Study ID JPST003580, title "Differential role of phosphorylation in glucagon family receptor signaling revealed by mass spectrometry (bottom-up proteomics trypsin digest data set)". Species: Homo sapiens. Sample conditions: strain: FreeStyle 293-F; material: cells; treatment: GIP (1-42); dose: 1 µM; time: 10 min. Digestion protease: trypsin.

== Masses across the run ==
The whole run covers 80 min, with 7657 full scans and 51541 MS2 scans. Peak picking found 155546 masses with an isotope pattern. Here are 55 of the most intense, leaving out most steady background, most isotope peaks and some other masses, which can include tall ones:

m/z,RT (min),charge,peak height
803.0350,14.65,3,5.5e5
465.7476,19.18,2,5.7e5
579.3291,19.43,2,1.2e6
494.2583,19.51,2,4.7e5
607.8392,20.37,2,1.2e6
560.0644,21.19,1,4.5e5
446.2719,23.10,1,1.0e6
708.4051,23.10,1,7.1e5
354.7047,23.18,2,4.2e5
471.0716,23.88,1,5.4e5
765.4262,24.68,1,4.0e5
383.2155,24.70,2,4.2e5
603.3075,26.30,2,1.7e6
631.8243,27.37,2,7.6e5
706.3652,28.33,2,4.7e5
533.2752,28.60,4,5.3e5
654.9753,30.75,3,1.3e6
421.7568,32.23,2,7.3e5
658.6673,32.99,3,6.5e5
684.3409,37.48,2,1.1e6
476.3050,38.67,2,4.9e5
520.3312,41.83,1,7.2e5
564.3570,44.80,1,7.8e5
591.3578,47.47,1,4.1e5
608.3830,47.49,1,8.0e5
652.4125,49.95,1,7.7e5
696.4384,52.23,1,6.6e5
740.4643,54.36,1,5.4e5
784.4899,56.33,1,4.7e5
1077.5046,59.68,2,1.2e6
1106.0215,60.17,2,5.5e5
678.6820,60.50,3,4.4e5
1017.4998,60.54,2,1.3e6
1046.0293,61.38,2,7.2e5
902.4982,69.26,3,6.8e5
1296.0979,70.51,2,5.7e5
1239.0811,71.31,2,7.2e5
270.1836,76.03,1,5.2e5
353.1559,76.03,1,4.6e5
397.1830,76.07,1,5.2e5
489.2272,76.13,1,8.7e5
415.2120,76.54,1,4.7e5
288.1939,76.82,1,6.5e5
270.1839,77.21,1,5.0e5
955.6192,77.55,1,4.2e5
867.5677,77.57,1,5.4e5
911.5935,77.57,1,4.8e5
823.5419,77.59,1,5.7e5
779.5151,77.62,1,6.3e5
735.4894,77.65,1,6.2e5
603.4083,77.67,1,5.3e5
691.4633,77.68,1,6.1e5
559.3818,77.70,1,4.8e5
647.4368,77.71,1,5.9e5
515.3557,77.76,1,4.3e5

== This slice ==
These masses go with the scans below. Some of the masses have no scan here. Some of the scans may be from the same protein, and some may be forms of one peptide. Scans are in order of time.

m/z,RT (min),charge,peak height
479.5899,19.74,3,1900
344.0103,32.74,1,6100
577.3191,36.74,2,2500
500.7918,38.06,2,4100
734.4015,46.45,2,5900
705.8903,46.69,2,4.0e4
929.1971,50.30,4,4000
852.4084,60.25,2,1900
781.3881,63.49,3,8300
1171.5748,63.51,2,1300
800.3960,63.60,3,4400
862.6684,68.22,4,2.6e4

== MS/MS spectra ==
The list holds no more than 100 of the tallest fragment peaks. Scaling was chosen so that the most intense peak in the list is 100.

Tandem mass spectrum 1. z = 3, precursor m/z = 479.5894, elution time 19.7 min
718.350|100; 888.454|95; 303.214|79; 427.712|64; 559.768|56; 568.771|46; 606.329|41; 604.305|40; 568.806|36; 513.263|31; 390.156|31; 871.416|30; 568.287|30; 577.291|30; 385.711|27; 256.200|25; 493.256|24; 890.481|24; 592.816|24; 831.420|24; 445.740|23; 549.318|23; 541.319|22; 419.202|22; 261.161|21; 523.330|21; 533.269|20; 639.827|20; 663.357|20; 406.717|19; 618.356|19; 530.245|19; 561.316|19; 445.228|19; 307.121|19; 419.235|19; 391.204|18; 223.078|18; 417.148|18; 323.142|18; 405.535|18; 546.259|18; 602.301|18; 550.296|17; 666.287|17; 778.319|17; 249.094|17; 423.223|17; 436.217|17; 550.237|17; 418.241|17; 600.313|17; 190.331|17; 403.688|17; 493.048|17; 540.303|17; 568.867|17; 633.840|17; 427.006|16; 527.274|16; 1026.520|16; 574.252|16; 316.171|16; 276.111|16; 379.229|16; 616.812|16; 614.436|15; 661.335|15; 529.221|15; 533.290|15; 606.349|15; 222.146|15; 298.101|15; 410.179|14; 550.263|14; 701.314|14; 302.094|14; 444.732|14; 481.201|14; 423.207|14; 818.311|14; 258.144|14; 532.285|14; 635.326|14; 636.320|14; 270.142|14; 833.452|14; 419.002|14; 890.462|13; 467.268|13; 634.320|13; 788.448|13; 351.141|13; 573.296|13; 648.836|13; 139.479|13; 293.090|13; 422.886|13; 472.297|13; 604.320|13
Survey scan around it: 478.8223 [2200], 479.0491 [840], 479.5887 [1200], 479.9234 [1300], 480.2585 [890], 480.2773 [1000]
ID: [Carbamidomethyl]-LLQHGINADDKR
Assignment confidence: 90%
Annotation:
m/z 256.200: a2
m/z 303.214: y2
m/z 418.241: y3
m/z 436.217: y8-NH3++
m/z 444.732: y8++
m/z 513.263: y9++
m/z 532.285: b4-NH3
m/z 533.269: y4
m/z 549.318: b4
m/z 568.287: y10-H2O++
m/z 568.771: y10-NH3++
m/z 577.291: y10++
m/z 604.305: y5
m/z 633.840: y11++
m/z 718.350: y6
m/z 888.454: y8

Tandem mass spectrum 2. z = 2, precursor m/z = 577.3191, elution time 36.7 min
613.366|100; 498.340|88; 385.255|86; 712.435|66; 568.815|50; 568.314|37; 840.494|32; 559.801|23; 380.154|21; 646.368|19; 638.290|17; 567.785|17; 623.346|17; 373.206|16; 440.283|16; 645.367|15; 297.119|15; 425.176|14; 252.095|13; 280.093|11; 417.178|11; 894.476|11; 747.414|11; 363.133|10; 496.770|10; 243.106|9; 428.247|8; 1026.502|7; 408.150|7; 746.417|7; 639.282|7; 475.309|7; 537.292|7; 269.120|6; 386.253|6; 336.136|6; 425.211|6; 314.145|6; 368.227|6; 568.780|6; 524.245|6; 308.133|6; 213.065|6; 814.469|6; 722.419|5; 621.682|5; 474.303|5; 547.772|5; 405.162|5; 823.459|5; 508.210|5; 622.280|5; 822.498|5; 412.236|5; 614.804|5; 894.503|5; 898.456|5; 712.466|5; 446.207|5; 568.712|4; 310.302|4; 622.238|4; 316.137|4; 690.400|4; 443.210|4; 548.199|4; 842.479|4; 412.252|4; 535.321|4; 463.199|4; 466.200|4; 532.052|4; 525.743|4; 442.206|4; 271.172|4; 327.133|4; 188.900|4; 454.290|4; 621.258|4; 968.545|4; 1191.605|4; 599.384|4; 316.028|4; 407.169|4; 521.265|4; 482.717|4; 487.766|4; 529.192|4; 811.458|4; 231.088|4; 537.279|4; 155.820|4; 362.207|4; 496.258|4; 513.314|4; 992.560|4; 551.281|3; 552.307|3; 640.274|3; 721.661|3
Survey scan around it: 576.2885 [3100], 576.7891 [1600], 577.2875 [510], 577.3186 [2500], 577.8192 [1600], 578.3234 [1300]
ID: [Carbamidomethyl]-QQQVDIPLR
Assignment confidence: 80%
Lower-ranked matches: anything else, 20%
Annotation:
m/z 297.119: b2-NH3
m/z 314.145: b2
m/z 368.227: y3-NH3
m/z 385.255: y3
m/z 412.236: y7-NH3++
m/z 425.176: b3-NH3
m/z 442.206: b3
m/z 498.340: y4
m/z 524.245: b4-NH3
m/z 568.314: precursor-H2O++
m/z 568.815: precursor-H2O++ isotope
m/z 613.366: y5
m/z 638.290: b5-H2O
m/z 712.435: y6
m/z 823.459: y7-NH3
m/z 840.494: y7
m/z 968.545: y8

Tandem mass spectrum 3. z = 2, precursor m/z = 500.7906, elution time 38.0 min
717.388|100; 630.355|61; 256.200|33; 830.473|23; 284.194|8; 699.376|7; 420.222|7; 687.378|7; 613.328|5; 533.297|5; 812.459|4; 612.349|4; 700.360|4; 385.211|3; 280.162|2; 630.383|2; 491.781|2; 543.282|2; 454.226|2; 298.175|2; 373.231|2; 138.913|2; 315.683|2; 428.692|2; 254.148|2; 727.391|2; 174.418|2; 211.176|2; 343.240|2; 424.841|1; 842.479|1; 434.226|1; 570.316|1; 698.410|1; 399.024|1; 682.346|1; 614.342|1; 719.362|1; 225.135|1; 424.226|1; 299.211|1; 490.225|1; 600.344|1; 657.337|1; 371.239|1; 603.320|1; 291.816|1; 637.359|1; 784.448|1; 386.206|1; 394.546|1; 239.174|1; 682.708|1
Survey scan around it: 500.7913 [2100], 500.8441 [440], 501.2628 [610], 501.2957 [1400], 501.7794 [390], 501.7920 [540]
ID: [Carbamidomethyl]-LLSPLSSAR
Assignment confidence: 85%
Lower-ranked matches: anything else, 15%
Annotation:
m/z 256.200: a2
m/z 284.194: b2
m/z 298.175: int. LSP
m/z 315.683: y6++
m/z 343.240: a3
m/z 385.211: int. SPLS
m/z 420.222: y4
m/z 491.781: precursor-H2O++
m/z 533.297: y5
m/z 612.349: y6-H2O
m/z 613.328: y6-NH3
m/z 630.355: y6
m/z 699.376: y7-H2O
m/z 700.360: y7-NH3
m/z 717.388: y7
m/z 812.459: y8-H2O
m/z 830.473: y8

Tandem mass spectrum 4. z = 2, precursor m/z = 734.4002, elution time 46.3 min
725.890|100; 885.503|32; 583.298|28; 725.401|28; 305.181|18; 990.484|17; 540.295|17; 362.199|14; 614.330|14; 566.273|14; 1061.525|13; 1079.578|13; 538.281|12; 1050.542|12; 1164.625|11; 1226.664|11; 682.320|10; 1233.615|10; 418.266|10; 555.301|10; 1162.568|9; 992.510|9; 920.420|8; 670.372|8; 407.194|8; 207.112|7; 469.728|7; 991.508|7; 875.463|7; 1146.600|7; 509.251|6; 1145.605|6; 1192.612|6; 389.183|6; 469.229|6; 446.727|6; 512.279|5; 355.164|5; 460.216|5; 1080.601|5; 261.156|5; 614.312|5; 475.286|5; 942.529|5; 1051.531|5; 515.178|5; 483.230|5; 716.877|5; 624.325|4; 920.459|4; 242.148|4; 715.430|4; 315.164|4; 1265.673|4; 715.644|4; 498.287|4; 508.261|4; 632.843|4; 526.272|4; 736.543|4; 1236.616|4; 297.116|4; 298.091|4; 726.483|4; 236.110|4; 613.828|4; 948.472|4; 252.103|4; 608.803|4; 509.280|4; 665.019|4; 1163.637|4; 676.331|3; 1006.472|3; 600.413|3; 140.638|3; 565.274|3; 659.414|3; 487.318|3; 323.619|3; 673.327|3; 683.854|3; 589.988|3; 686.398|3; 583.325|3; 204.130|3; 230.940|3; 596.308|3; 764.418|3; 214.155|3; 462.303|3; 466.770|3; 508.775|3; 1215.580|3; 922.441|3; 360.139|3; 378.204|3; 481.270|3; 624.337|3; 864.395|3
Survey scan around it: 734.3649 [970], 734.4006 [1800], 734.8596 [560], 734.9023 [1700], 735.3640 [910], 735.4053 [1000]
ID: QLFH[Carbamidomethyl]PEQLITGK
Assignment confidence: 35%
Lower-ranked matches: QIFH[Carbamidomethyl]PEQLITGK, 35%; anything else, 30%
Annotation (top candidate):
m/z 214.155: a2
m/z 242.148: b2
m/z 305.181: y3
m/z 355.164: int. PEQ
m/z 418.266: y4
m/z 469.229: b7++
m/z 540.295: y9++
m/z 555.301: a4
m/z 566.273: b4-NH3
m/z 583.298: b4
m/z 613.828: y10++
m/z 624.325: b10-NH3++
m/z 632.843: b10++
m/z 659.414: y6
m/z 670.372: y11++
m/z 725.401: precursor-H2O++
m/z 725.890: precursor-NH3++
m/z 885.503: y8
m/z 920.420: b7-NH3
m/z 1050.542: b8
m/z 1079.578: y9
m/z 1145.605: b9-H2O
m/z 1146.600: b9-NH3
m/z 1226.664: y10

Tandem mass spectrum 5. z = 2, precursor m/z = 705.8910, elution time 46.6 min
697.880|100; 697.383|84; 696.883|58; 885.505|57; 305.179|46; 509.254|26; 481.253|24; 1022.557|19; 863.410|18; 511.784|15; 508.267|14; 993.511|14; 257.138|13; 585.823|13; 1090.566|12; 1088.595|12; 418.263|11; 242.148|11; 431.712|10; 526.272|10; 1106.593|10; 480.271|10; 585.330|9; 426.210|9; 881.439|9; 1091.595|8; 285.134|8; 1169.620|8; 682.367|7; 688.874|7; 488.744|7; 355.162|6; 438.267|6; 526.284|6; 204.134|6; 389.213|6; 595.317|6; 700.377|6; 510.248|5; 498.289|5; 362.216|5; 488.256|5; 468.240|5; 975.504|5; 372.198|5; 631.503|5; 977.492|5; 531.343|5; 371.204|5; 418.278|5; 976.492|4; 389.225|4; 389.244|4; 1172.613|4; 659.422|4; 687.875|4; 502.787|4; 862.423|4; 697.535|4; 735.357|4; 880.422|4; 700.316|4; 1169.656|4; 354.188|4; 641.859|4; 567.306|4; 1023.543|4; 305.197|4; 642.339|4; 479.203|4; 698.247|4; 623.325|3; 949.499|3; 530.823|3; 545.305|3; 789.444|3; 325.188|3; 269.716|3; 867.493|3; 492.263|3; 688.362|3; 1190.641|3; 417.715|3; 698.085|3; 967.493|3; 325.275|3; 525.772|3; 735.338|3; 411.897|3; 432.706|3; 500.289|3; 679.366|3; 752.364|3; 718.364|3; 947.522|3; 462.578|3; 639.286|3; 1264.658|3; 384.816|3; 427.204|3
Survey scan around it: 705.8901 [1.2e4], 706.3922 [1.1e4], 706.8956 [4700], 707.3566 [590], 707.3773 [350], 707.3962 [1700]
ID: QLFHPEQLITGK
Assignment confidence: 80%
Lower-ranked matches: QIFHPEQLITGK, 15%
Annotation (top candidate):
m/z 204.134: y2
m/z 242.148: b2
m/z 257.138: int. FH-CO
m/z 285.134: int. FH
m/z 305.179: y3
m/z 371.204: b3-H2O
m/z 389.213: b3
m/z 418.263: y4
m/z 431.712: b7-H2O++
m/z 468.240: int. PEQL
m/z 488.256: b8-H2O++
m/z 488.744: b8-NH3++
m/z 502.787: y9-H2O++
m/z 508.267: b4-H2O
m/z 509.254: b4-NH3
m/z 511.784: y9++
m/z 526.272: b4
m/z 531.343: y5
m/z 595.317: b10-H2O++
m/z 623.325: b5
m/z 641.859: y11++
m/z 682.367: int. PEQLIT
m/z 696.883: precursor-H2O++
m/z 697.383: precursor-NH3++
m/z 697.880: precursor-NH3++ isotope
m/z 735.338: b6-NH3
m/z 752.364: b6
m/z 862.423: b7-H2O
m/z 863.410: b7-NH3
m/z 867.493: y8-H2O
m/z 880.422: b7
m/z 885.505: y8
m/z 975.504: b8-H2O
m/z 976.492: b8-NH3
m/z 977.492: b8-NH3 isotope
m/z 993.511: b8
m/z 1022.557: y9
m/z 1088.595: b9-H2O
m/z 1106.593: b9
m/z 1169.620: y10
m/z 1264.658: b11

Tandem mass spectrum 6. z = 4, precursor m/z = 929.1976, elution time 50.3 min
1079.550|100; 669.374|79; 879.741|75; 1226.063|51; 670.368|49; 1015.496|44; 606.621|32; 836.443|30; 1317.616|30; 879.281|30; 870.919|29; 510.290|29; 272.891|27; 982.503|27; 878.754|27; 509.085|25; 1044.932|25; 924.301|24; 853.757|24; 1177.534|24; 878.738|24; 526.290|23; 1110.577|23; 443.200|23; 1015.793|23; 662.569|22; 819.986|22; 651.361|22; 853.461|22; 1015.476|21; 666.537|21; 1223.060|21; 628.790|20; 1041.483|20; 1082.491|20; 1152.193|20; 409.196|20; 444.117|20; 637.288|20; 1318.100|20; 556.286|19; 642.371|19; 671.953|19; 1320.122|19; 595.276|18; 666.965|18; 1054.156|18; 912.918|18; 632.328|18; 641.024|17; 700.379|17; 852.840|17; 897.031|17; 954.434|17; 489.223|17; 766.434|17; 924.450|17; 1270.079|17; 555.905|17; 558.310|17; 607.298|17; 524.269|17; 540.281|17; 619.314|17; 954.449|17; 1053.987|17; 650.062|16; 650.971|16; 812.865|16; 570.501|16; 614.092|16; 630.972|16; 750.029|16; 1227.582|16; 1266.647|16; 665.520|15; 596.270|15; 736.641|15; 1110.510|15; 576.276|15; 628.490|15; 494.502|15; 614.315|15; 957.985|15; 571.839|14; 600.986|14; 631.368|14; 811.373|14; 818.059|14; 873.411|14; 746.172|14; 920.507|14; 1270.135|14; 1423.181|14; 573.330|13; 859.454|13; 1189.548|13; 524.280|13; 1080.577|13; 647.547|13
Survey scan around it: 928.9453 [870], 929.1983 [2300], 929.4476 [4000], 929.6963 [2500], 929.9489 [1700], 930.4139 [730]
ID: SFAHLLPSPEPSPEGSYVGQ[Deamidated]HSQGLGGHYADSYLK
Assignment confidence: 35%
Lower-ranked matches: SFAHLLPSPEPSPEGSYVGQHSQ[Deamidated]GLGGHYADSYLK, 25%; SFAHLLPSPEPSPEGSYVGQHSQGLGGHYADSYLK picked at isotope +1, 20%; anything else, 20%
Annotation (top candidate):
m/z 443.200: b4
m/z 510.290: y4
m/z 540.281: b10++
m/z 556.286: b5
m/z 607.298: y5-H2O
m/z 632.328: b12++
m/z 651.361: b6-H2O
m/z 669.374: b6
m/z 766.434: b7
m/z 853.461: b8
m/z 954.434: y27+++
m/z 1015.793: y29+++
m/z 1041.483: b20++
m/z 1079.550: b10
m/z 1110.510: y10
m/z 1152.193: b33+++
m/z 1177.534: y22++
m/z 1226.063: y23++
m/z 1318.100: y25++

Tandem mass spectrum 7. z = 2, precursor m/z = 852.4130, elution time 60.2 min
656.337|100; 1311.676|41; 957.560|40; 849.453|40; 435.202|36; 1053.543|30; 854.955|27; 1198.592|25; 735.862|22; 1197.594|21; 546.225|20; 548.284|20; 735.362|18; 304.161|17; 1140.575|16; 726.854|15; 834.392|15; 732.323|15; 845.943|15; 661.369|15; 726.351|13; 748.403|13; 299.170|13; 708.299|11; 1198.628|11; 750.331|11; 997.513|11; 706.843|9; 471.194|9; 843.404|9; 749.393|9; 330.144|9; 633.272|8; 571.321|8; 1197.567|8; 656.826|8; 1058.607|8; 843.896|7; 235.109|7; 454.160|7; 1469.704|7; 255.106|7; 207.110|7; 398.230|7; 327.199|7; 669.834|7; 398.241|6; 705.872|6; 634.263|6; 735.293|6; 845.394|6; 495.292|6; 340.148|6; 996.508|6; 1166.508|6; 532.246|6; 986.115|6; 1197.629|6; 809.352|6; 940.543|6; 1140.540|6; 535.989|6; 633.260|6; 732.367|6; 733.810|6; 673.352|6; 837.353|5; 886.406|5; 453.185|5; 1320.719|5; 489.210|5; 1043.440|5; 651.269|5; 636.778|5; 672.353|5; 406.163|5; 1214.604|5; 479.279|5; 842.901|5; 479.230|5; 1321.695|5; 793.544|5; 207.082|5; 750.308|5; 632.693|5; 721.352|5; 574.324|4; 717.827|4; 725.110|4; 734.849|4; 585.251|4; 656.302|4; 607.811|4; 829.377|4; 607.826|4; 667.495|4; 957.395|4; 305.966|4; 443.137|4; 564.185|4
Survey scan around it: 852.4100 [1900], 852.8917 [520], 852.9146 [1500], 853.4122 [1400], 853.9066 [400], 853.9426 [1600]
ID: SFGGGTGSGFTSLLMER
Assignment confidence: 99%
Annotation:
m/z 207.110: a2
m/z 235.109: b2
m/z 304.161: y2
m/z 435.202: y3
m/z 489.210: b6-H2O
m/z 546.225: b7-H2O
m/z 548.284: y4
m/z 633.260: b8-H2O
m/z 651.269: b8
m/z 661.369: y5
m/z 669.834: y13-NH3++
m/z 706.843: y14++
m/z 708.299: b9
m/z 726.351: y15-H2O++
m/z 726.854: y15-NH3++
m/z 735.362: y15++
m/z 735.862: y15++ isotope
m/z 748.403: y6
m/z 837.353: b10-H2O
m/z 843.404: precursor-H2O++
m/z 843.896: precursor-NH3++
m/z 849.453: y7
m/z 996.508: y8
m/z 1043.440: b12
m/z 1053.543: y9
m/z 1140.575: y10
m/z 1197.594: y11
m/z 1198.592: y11 isotope
m/z 1469.704: y15

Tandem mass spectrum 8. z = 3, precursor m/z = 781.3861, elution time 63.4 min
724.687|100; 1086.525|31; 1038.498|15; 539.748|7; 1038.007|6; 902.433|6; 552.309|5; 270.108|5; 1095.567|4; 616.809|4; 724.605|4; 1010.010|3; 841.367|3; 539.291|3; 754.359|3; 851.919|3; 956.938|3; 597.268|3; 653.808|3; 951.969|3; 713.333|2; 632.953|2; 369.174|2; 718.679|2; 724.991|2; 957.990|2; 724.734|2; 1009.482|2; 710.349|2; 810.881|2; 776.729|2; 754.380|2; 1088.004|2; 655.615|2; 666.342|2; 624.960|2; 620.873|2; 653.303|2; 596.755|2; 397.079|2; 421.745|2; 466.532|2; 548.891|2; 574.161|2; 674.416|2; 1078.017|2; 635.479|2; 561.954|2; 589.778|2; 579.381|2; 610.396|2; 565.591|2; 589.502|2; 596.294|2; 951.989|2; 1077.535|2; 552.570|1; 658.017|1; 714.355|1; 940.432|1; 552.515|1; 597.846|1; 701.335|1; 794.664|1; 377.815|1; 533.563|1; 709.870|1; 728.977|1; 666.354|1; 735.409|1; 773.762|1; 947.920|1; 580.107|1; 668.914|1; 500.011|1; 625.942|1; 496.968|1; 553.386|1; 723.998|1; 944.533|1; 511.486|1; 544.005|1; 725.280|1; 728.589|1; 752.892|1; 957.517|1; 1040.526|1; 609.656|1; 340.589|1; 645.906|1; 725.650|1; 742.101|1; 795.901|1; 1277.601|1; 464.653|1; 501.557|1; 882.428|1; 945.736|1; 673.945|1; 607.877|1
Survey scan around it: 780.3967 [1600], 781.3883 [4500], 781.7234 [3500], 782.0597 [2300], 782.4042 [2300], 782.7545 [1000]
ID: GLPGDVTNQEVHDLLSDYELK
Assignment confidence: 99%
Annotation:
m/z 270.108: int. PGD
m/z 369.174: y6-NH3++
m/z 539.291: b6
m/z 552.309: y4
m/z 616.809: y10++
m/z 666.342: y11++
m/z 724.687: y19+++
m/z 754.359: y6
m/z 754.380: b8
m/z 851.919: y14++
m/z 882.428: b9
m/z 902.433: y15++
m/z 951.969: y16++
m/z 1009.482: y17++
m/z 1038.007: y18++
m/z 1077.535: y9-H2O
m/z 1078.017: y19-NH3++
m/z 1086.525: y19++
m/z 1095.567: y9

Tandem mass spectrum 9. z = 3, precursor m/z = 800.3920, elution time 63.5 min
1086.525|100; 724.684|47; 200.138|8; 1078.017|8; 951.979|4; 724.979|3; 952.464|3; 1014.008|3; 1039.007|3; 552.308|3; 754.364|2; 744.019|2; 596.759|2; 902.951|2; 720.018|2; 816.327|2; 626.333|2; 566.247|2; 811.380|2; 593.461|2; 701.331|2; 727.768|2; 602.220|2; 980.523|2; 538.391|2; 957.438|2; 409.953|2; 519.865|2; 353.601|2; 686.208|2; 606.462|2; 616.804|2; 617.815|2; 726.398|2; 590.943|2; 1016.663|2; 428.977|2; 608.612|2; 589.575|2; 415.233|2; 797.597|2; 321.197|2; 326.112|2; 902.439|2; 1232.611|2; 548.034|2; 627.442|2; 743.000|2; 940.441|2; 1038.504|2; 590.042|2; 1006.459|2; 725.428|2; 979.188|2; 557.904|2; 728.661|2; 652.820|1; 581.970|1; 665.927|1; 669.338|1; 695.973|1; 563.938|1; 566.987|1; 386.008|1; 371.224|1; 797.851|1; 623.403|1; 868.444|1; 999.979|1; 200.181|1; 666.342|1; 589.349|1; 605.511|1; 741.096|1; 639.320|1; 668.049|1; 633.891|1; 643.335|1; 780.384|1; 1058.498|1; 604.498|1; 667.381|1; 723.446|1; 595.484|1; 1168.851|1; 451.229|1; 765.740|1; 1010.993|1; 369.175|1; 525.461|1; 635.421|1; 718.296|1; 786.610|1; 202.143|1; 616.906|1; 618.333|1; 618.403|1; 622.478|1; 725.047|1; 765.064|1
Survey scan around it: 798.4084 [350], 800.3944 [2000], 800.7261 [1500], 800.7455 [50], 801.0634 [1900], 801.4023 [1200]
ID: [Carbamidomethyl]-GLPGDVTNQEVHDLLSDYELK
Assignment confidence: 40%
Lower-ranked matches: anything else, 60%
Annotation:
m/z 200.138: a2
m/z 369.175: y6-NH3++
m/z 371.224: y3-H2O
m/z 552.308: y4
m/z 616.804: y10++
m/z 652.820: b12++
m/z 666.342: y11++
m/z 701.331: b13-H2O++
m/z 724.684: y19+++
m/z 754.364: y6
m/z 811.380: b8
m/z 902.439: y15++
m/z 951.979: y16++
m/z 980.523: y8
m/z 1078.017: y19-NH3++
m/z 1086.525: y19++
m/z 1232.611: y10

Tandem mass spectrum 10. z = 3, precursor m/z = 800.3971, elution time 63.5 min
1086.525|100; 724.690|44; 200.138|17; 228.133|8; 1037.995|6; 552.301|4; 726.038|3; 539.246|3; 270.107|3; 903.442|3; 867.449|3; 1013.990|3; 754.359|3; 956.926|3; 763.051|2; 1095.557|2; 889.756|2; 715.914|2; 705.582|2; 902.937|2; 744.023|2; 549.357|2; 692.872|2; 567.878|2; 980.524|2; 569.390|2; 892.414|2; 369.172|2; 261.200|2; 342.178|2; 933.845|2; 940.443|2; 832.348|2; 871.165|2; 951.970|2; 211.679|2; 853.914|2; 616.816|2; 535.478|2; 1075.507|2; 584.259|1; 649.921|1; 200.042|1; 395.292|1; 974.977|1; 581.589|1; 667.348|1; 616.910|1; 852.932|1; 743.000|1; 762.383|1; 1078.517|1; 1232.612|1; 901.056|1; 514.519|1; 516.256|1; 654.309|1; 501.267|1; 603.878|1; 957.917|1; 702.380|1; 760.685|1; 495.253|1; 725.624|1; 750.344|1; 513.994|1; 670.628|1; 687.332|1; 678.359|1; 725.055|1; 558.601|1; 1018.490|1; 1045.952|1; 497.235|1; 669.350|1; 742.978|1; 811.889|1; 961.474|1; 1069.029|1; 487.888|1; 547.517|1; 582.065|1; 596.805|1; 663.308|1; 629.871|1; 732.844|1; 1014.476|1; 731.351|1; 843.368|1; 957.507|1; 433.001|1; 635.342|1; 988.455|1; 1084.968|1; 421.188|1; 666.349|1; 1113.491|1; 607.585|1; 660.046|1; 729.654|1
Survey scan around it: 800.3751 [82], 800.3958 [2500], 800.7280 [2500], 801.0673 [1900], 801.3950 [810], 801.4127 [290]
Relative to scan 8, this peptide measures about 57.03 Da heavier. Recurring here: that scan's y4, y6, y9, y10++, y11++, y16++, y18++ and y19++.
ID: [Carbamidomethyl]-GLPGDVTNQEVHDLLSDYELK
Assignment confidence: 70%
Lower-ranked matches: anything else, 30%
Annotation:
m/z 200.138: a2
m/z 228.133: b2
m/z 270.107: int. PGD
m/z 369.172: y6-NH3++
m/z 497.235: b5
m/z 552.301: y4
m/z 616.816: y10++
m/z 666.349: y11++
m/z 754.359: y6
m/z 762.383: y20+++
m/z 867.449: y7
m/z 951.970: y16++
m/z 980.524: y8
m/z 1037.995: y18++
m/z 1078.517: y9-NH3
m/z 1086.525: y19++
m/z 1095.557: y9
m/z 1232.612: y10

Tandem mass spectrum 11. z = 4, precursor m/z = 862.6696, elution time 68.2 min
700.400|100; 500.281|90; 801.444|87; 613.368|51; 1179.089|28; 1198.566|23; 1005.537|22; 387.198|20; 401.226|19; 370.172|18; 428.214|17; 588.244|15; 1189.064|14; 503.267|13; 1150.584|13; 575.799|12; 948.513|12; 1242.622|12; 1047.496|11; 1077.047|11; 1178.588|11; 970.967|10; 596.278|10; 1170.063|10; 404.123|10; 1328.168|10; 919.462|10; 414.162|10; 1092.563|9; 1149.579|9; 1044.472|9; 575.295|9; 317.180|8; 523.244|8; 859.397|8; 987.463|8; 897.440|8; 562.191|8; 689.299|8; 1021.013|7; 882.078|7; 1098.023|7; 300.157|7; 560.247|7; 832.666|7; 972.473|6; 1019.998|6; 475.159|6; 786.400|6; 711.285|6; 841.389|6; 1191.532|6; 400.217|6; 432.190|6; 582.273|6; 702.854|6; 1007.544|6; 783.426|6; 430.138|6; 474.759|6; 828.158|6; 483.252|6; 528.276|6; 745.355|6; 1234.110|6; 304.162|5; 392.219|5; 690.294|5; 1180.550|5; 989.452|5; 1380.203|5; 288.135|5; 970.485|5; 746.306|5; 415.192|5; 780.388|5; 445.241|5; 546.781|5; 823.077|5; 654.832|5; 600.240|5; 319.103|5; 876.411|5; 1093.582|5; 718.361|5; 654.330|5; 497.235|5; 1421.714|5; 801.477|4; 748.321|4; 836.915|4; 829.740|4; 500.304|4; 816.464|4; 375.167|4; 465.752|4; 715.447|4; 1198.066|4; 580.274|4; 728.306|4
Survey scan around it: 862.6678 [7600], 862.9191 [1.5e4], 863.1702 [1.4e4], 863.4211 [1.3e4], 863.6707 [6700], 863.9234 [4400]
ID: LADQC[Carbamidomethyl]TGLQGFLVFHSFGGGTGSGFTSLLM[Carbamidomethyl]ER
Assignment confidence: 20%
Lower-ranked matches: LADQC[Carbamidomethyl]TGLQGFLVFH[Carbamidomethyl]SFGGGTGSGFTSLLMER, 15%; anything else, 65%
Annotation (top candidate):
m/z 300.157: b3
m/z 304.162: y2
m/z 400.217: a4
m/z 428.214: b4
m/z 546.781: y9-H2O++
m/z 560.247: a5
m/z 588.244: b5
m/z 689.299: b6
m/z 728.306: b7-H2O
m/z 746.306: b7
m/z 841.389: b8-H2O
m/z 859.397: b8
m/z 987.463: b9
m/z 1044.472: b10
m/z 1092.563: y9-H2O
m/z 1180.550: y10-NH3
m/z 1189.064: b24-H2O++
m/z 1191.532: b11
m/z 1198.066: b24++
m/z 1380.203: y26++
m/z 1421.714: y27-H2O++

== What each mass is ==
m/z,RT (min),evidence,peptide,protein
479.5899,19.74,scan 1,[Carbamidomethyl]-LLQHGINADDKR,IPO9
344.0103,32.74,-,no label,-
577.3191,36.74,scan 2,[Carbamidomethyl]-QQQVDIPLR (uncertain),"IGF2BP1, if the peptide is right"
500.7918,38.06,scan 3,[Carbamidomethyl]-LLSPLSSAR,RAVER1
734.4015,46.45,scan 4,QLFH[Carbamidomethyl]PEQLITGK (only a guess),"TUBA1A (or a close relative), if the peptide is right"
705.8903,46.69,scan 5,QLFHPEQLITGK (I or L uncertain),TUBA1A (or a close relative)
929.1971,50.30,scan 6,SFAHLLPSPEPSPEGSYVGQ[Deamidated]HSQGLGGHYADSYLK (modification uncertain),RAVER1
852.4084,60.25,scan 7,SFGGGTGSGFTSLLMER,TUBA1A (or a close relative)
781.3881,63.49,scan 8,GLPGDVTNQEVHDLLSDYELK,RAVER1 (or a close relative)
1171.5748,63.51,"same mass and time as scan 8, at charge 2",GLPGDVTNQEVHDLLSDYELK,RAVER1 (or a close relative)
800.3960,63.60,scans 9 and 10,[Carbamidomethyl]-GLPGDVTNQEVHDLLSDYELK (uncertain),"RAVER1 (or a close relative), if the peptide is right"
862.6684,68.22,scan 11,LADQC[Carbamidomethyl]TGLQGFLVFHSFGGGTGSGFTSLLM[Carbamidomethyl]ER (only a guess),"TUBA1A (or a close relative), if the peptide is right"

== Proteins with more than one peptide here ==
- Scans 3, 6 and 8: 3 peptides of Isoform 2 of Ribonucleoprotein PTB-binding 1 (RAVER1, Q8IY67-2). These scans cover residues 65-85, 565-573 and 700-734 of its 739 residues. 1 of the peptides could also come from a close relative. Scans 9 and 10 may belong here too.
- Scans 5 and 7: 2 peptides of Tubulin alpha-1A chain (TUBA1A, Q71U36). These scans cover residues 85-96 and 140-156 of its 451 residues. Each could also come from a close relative. Scans 4 and 11 may belong here too.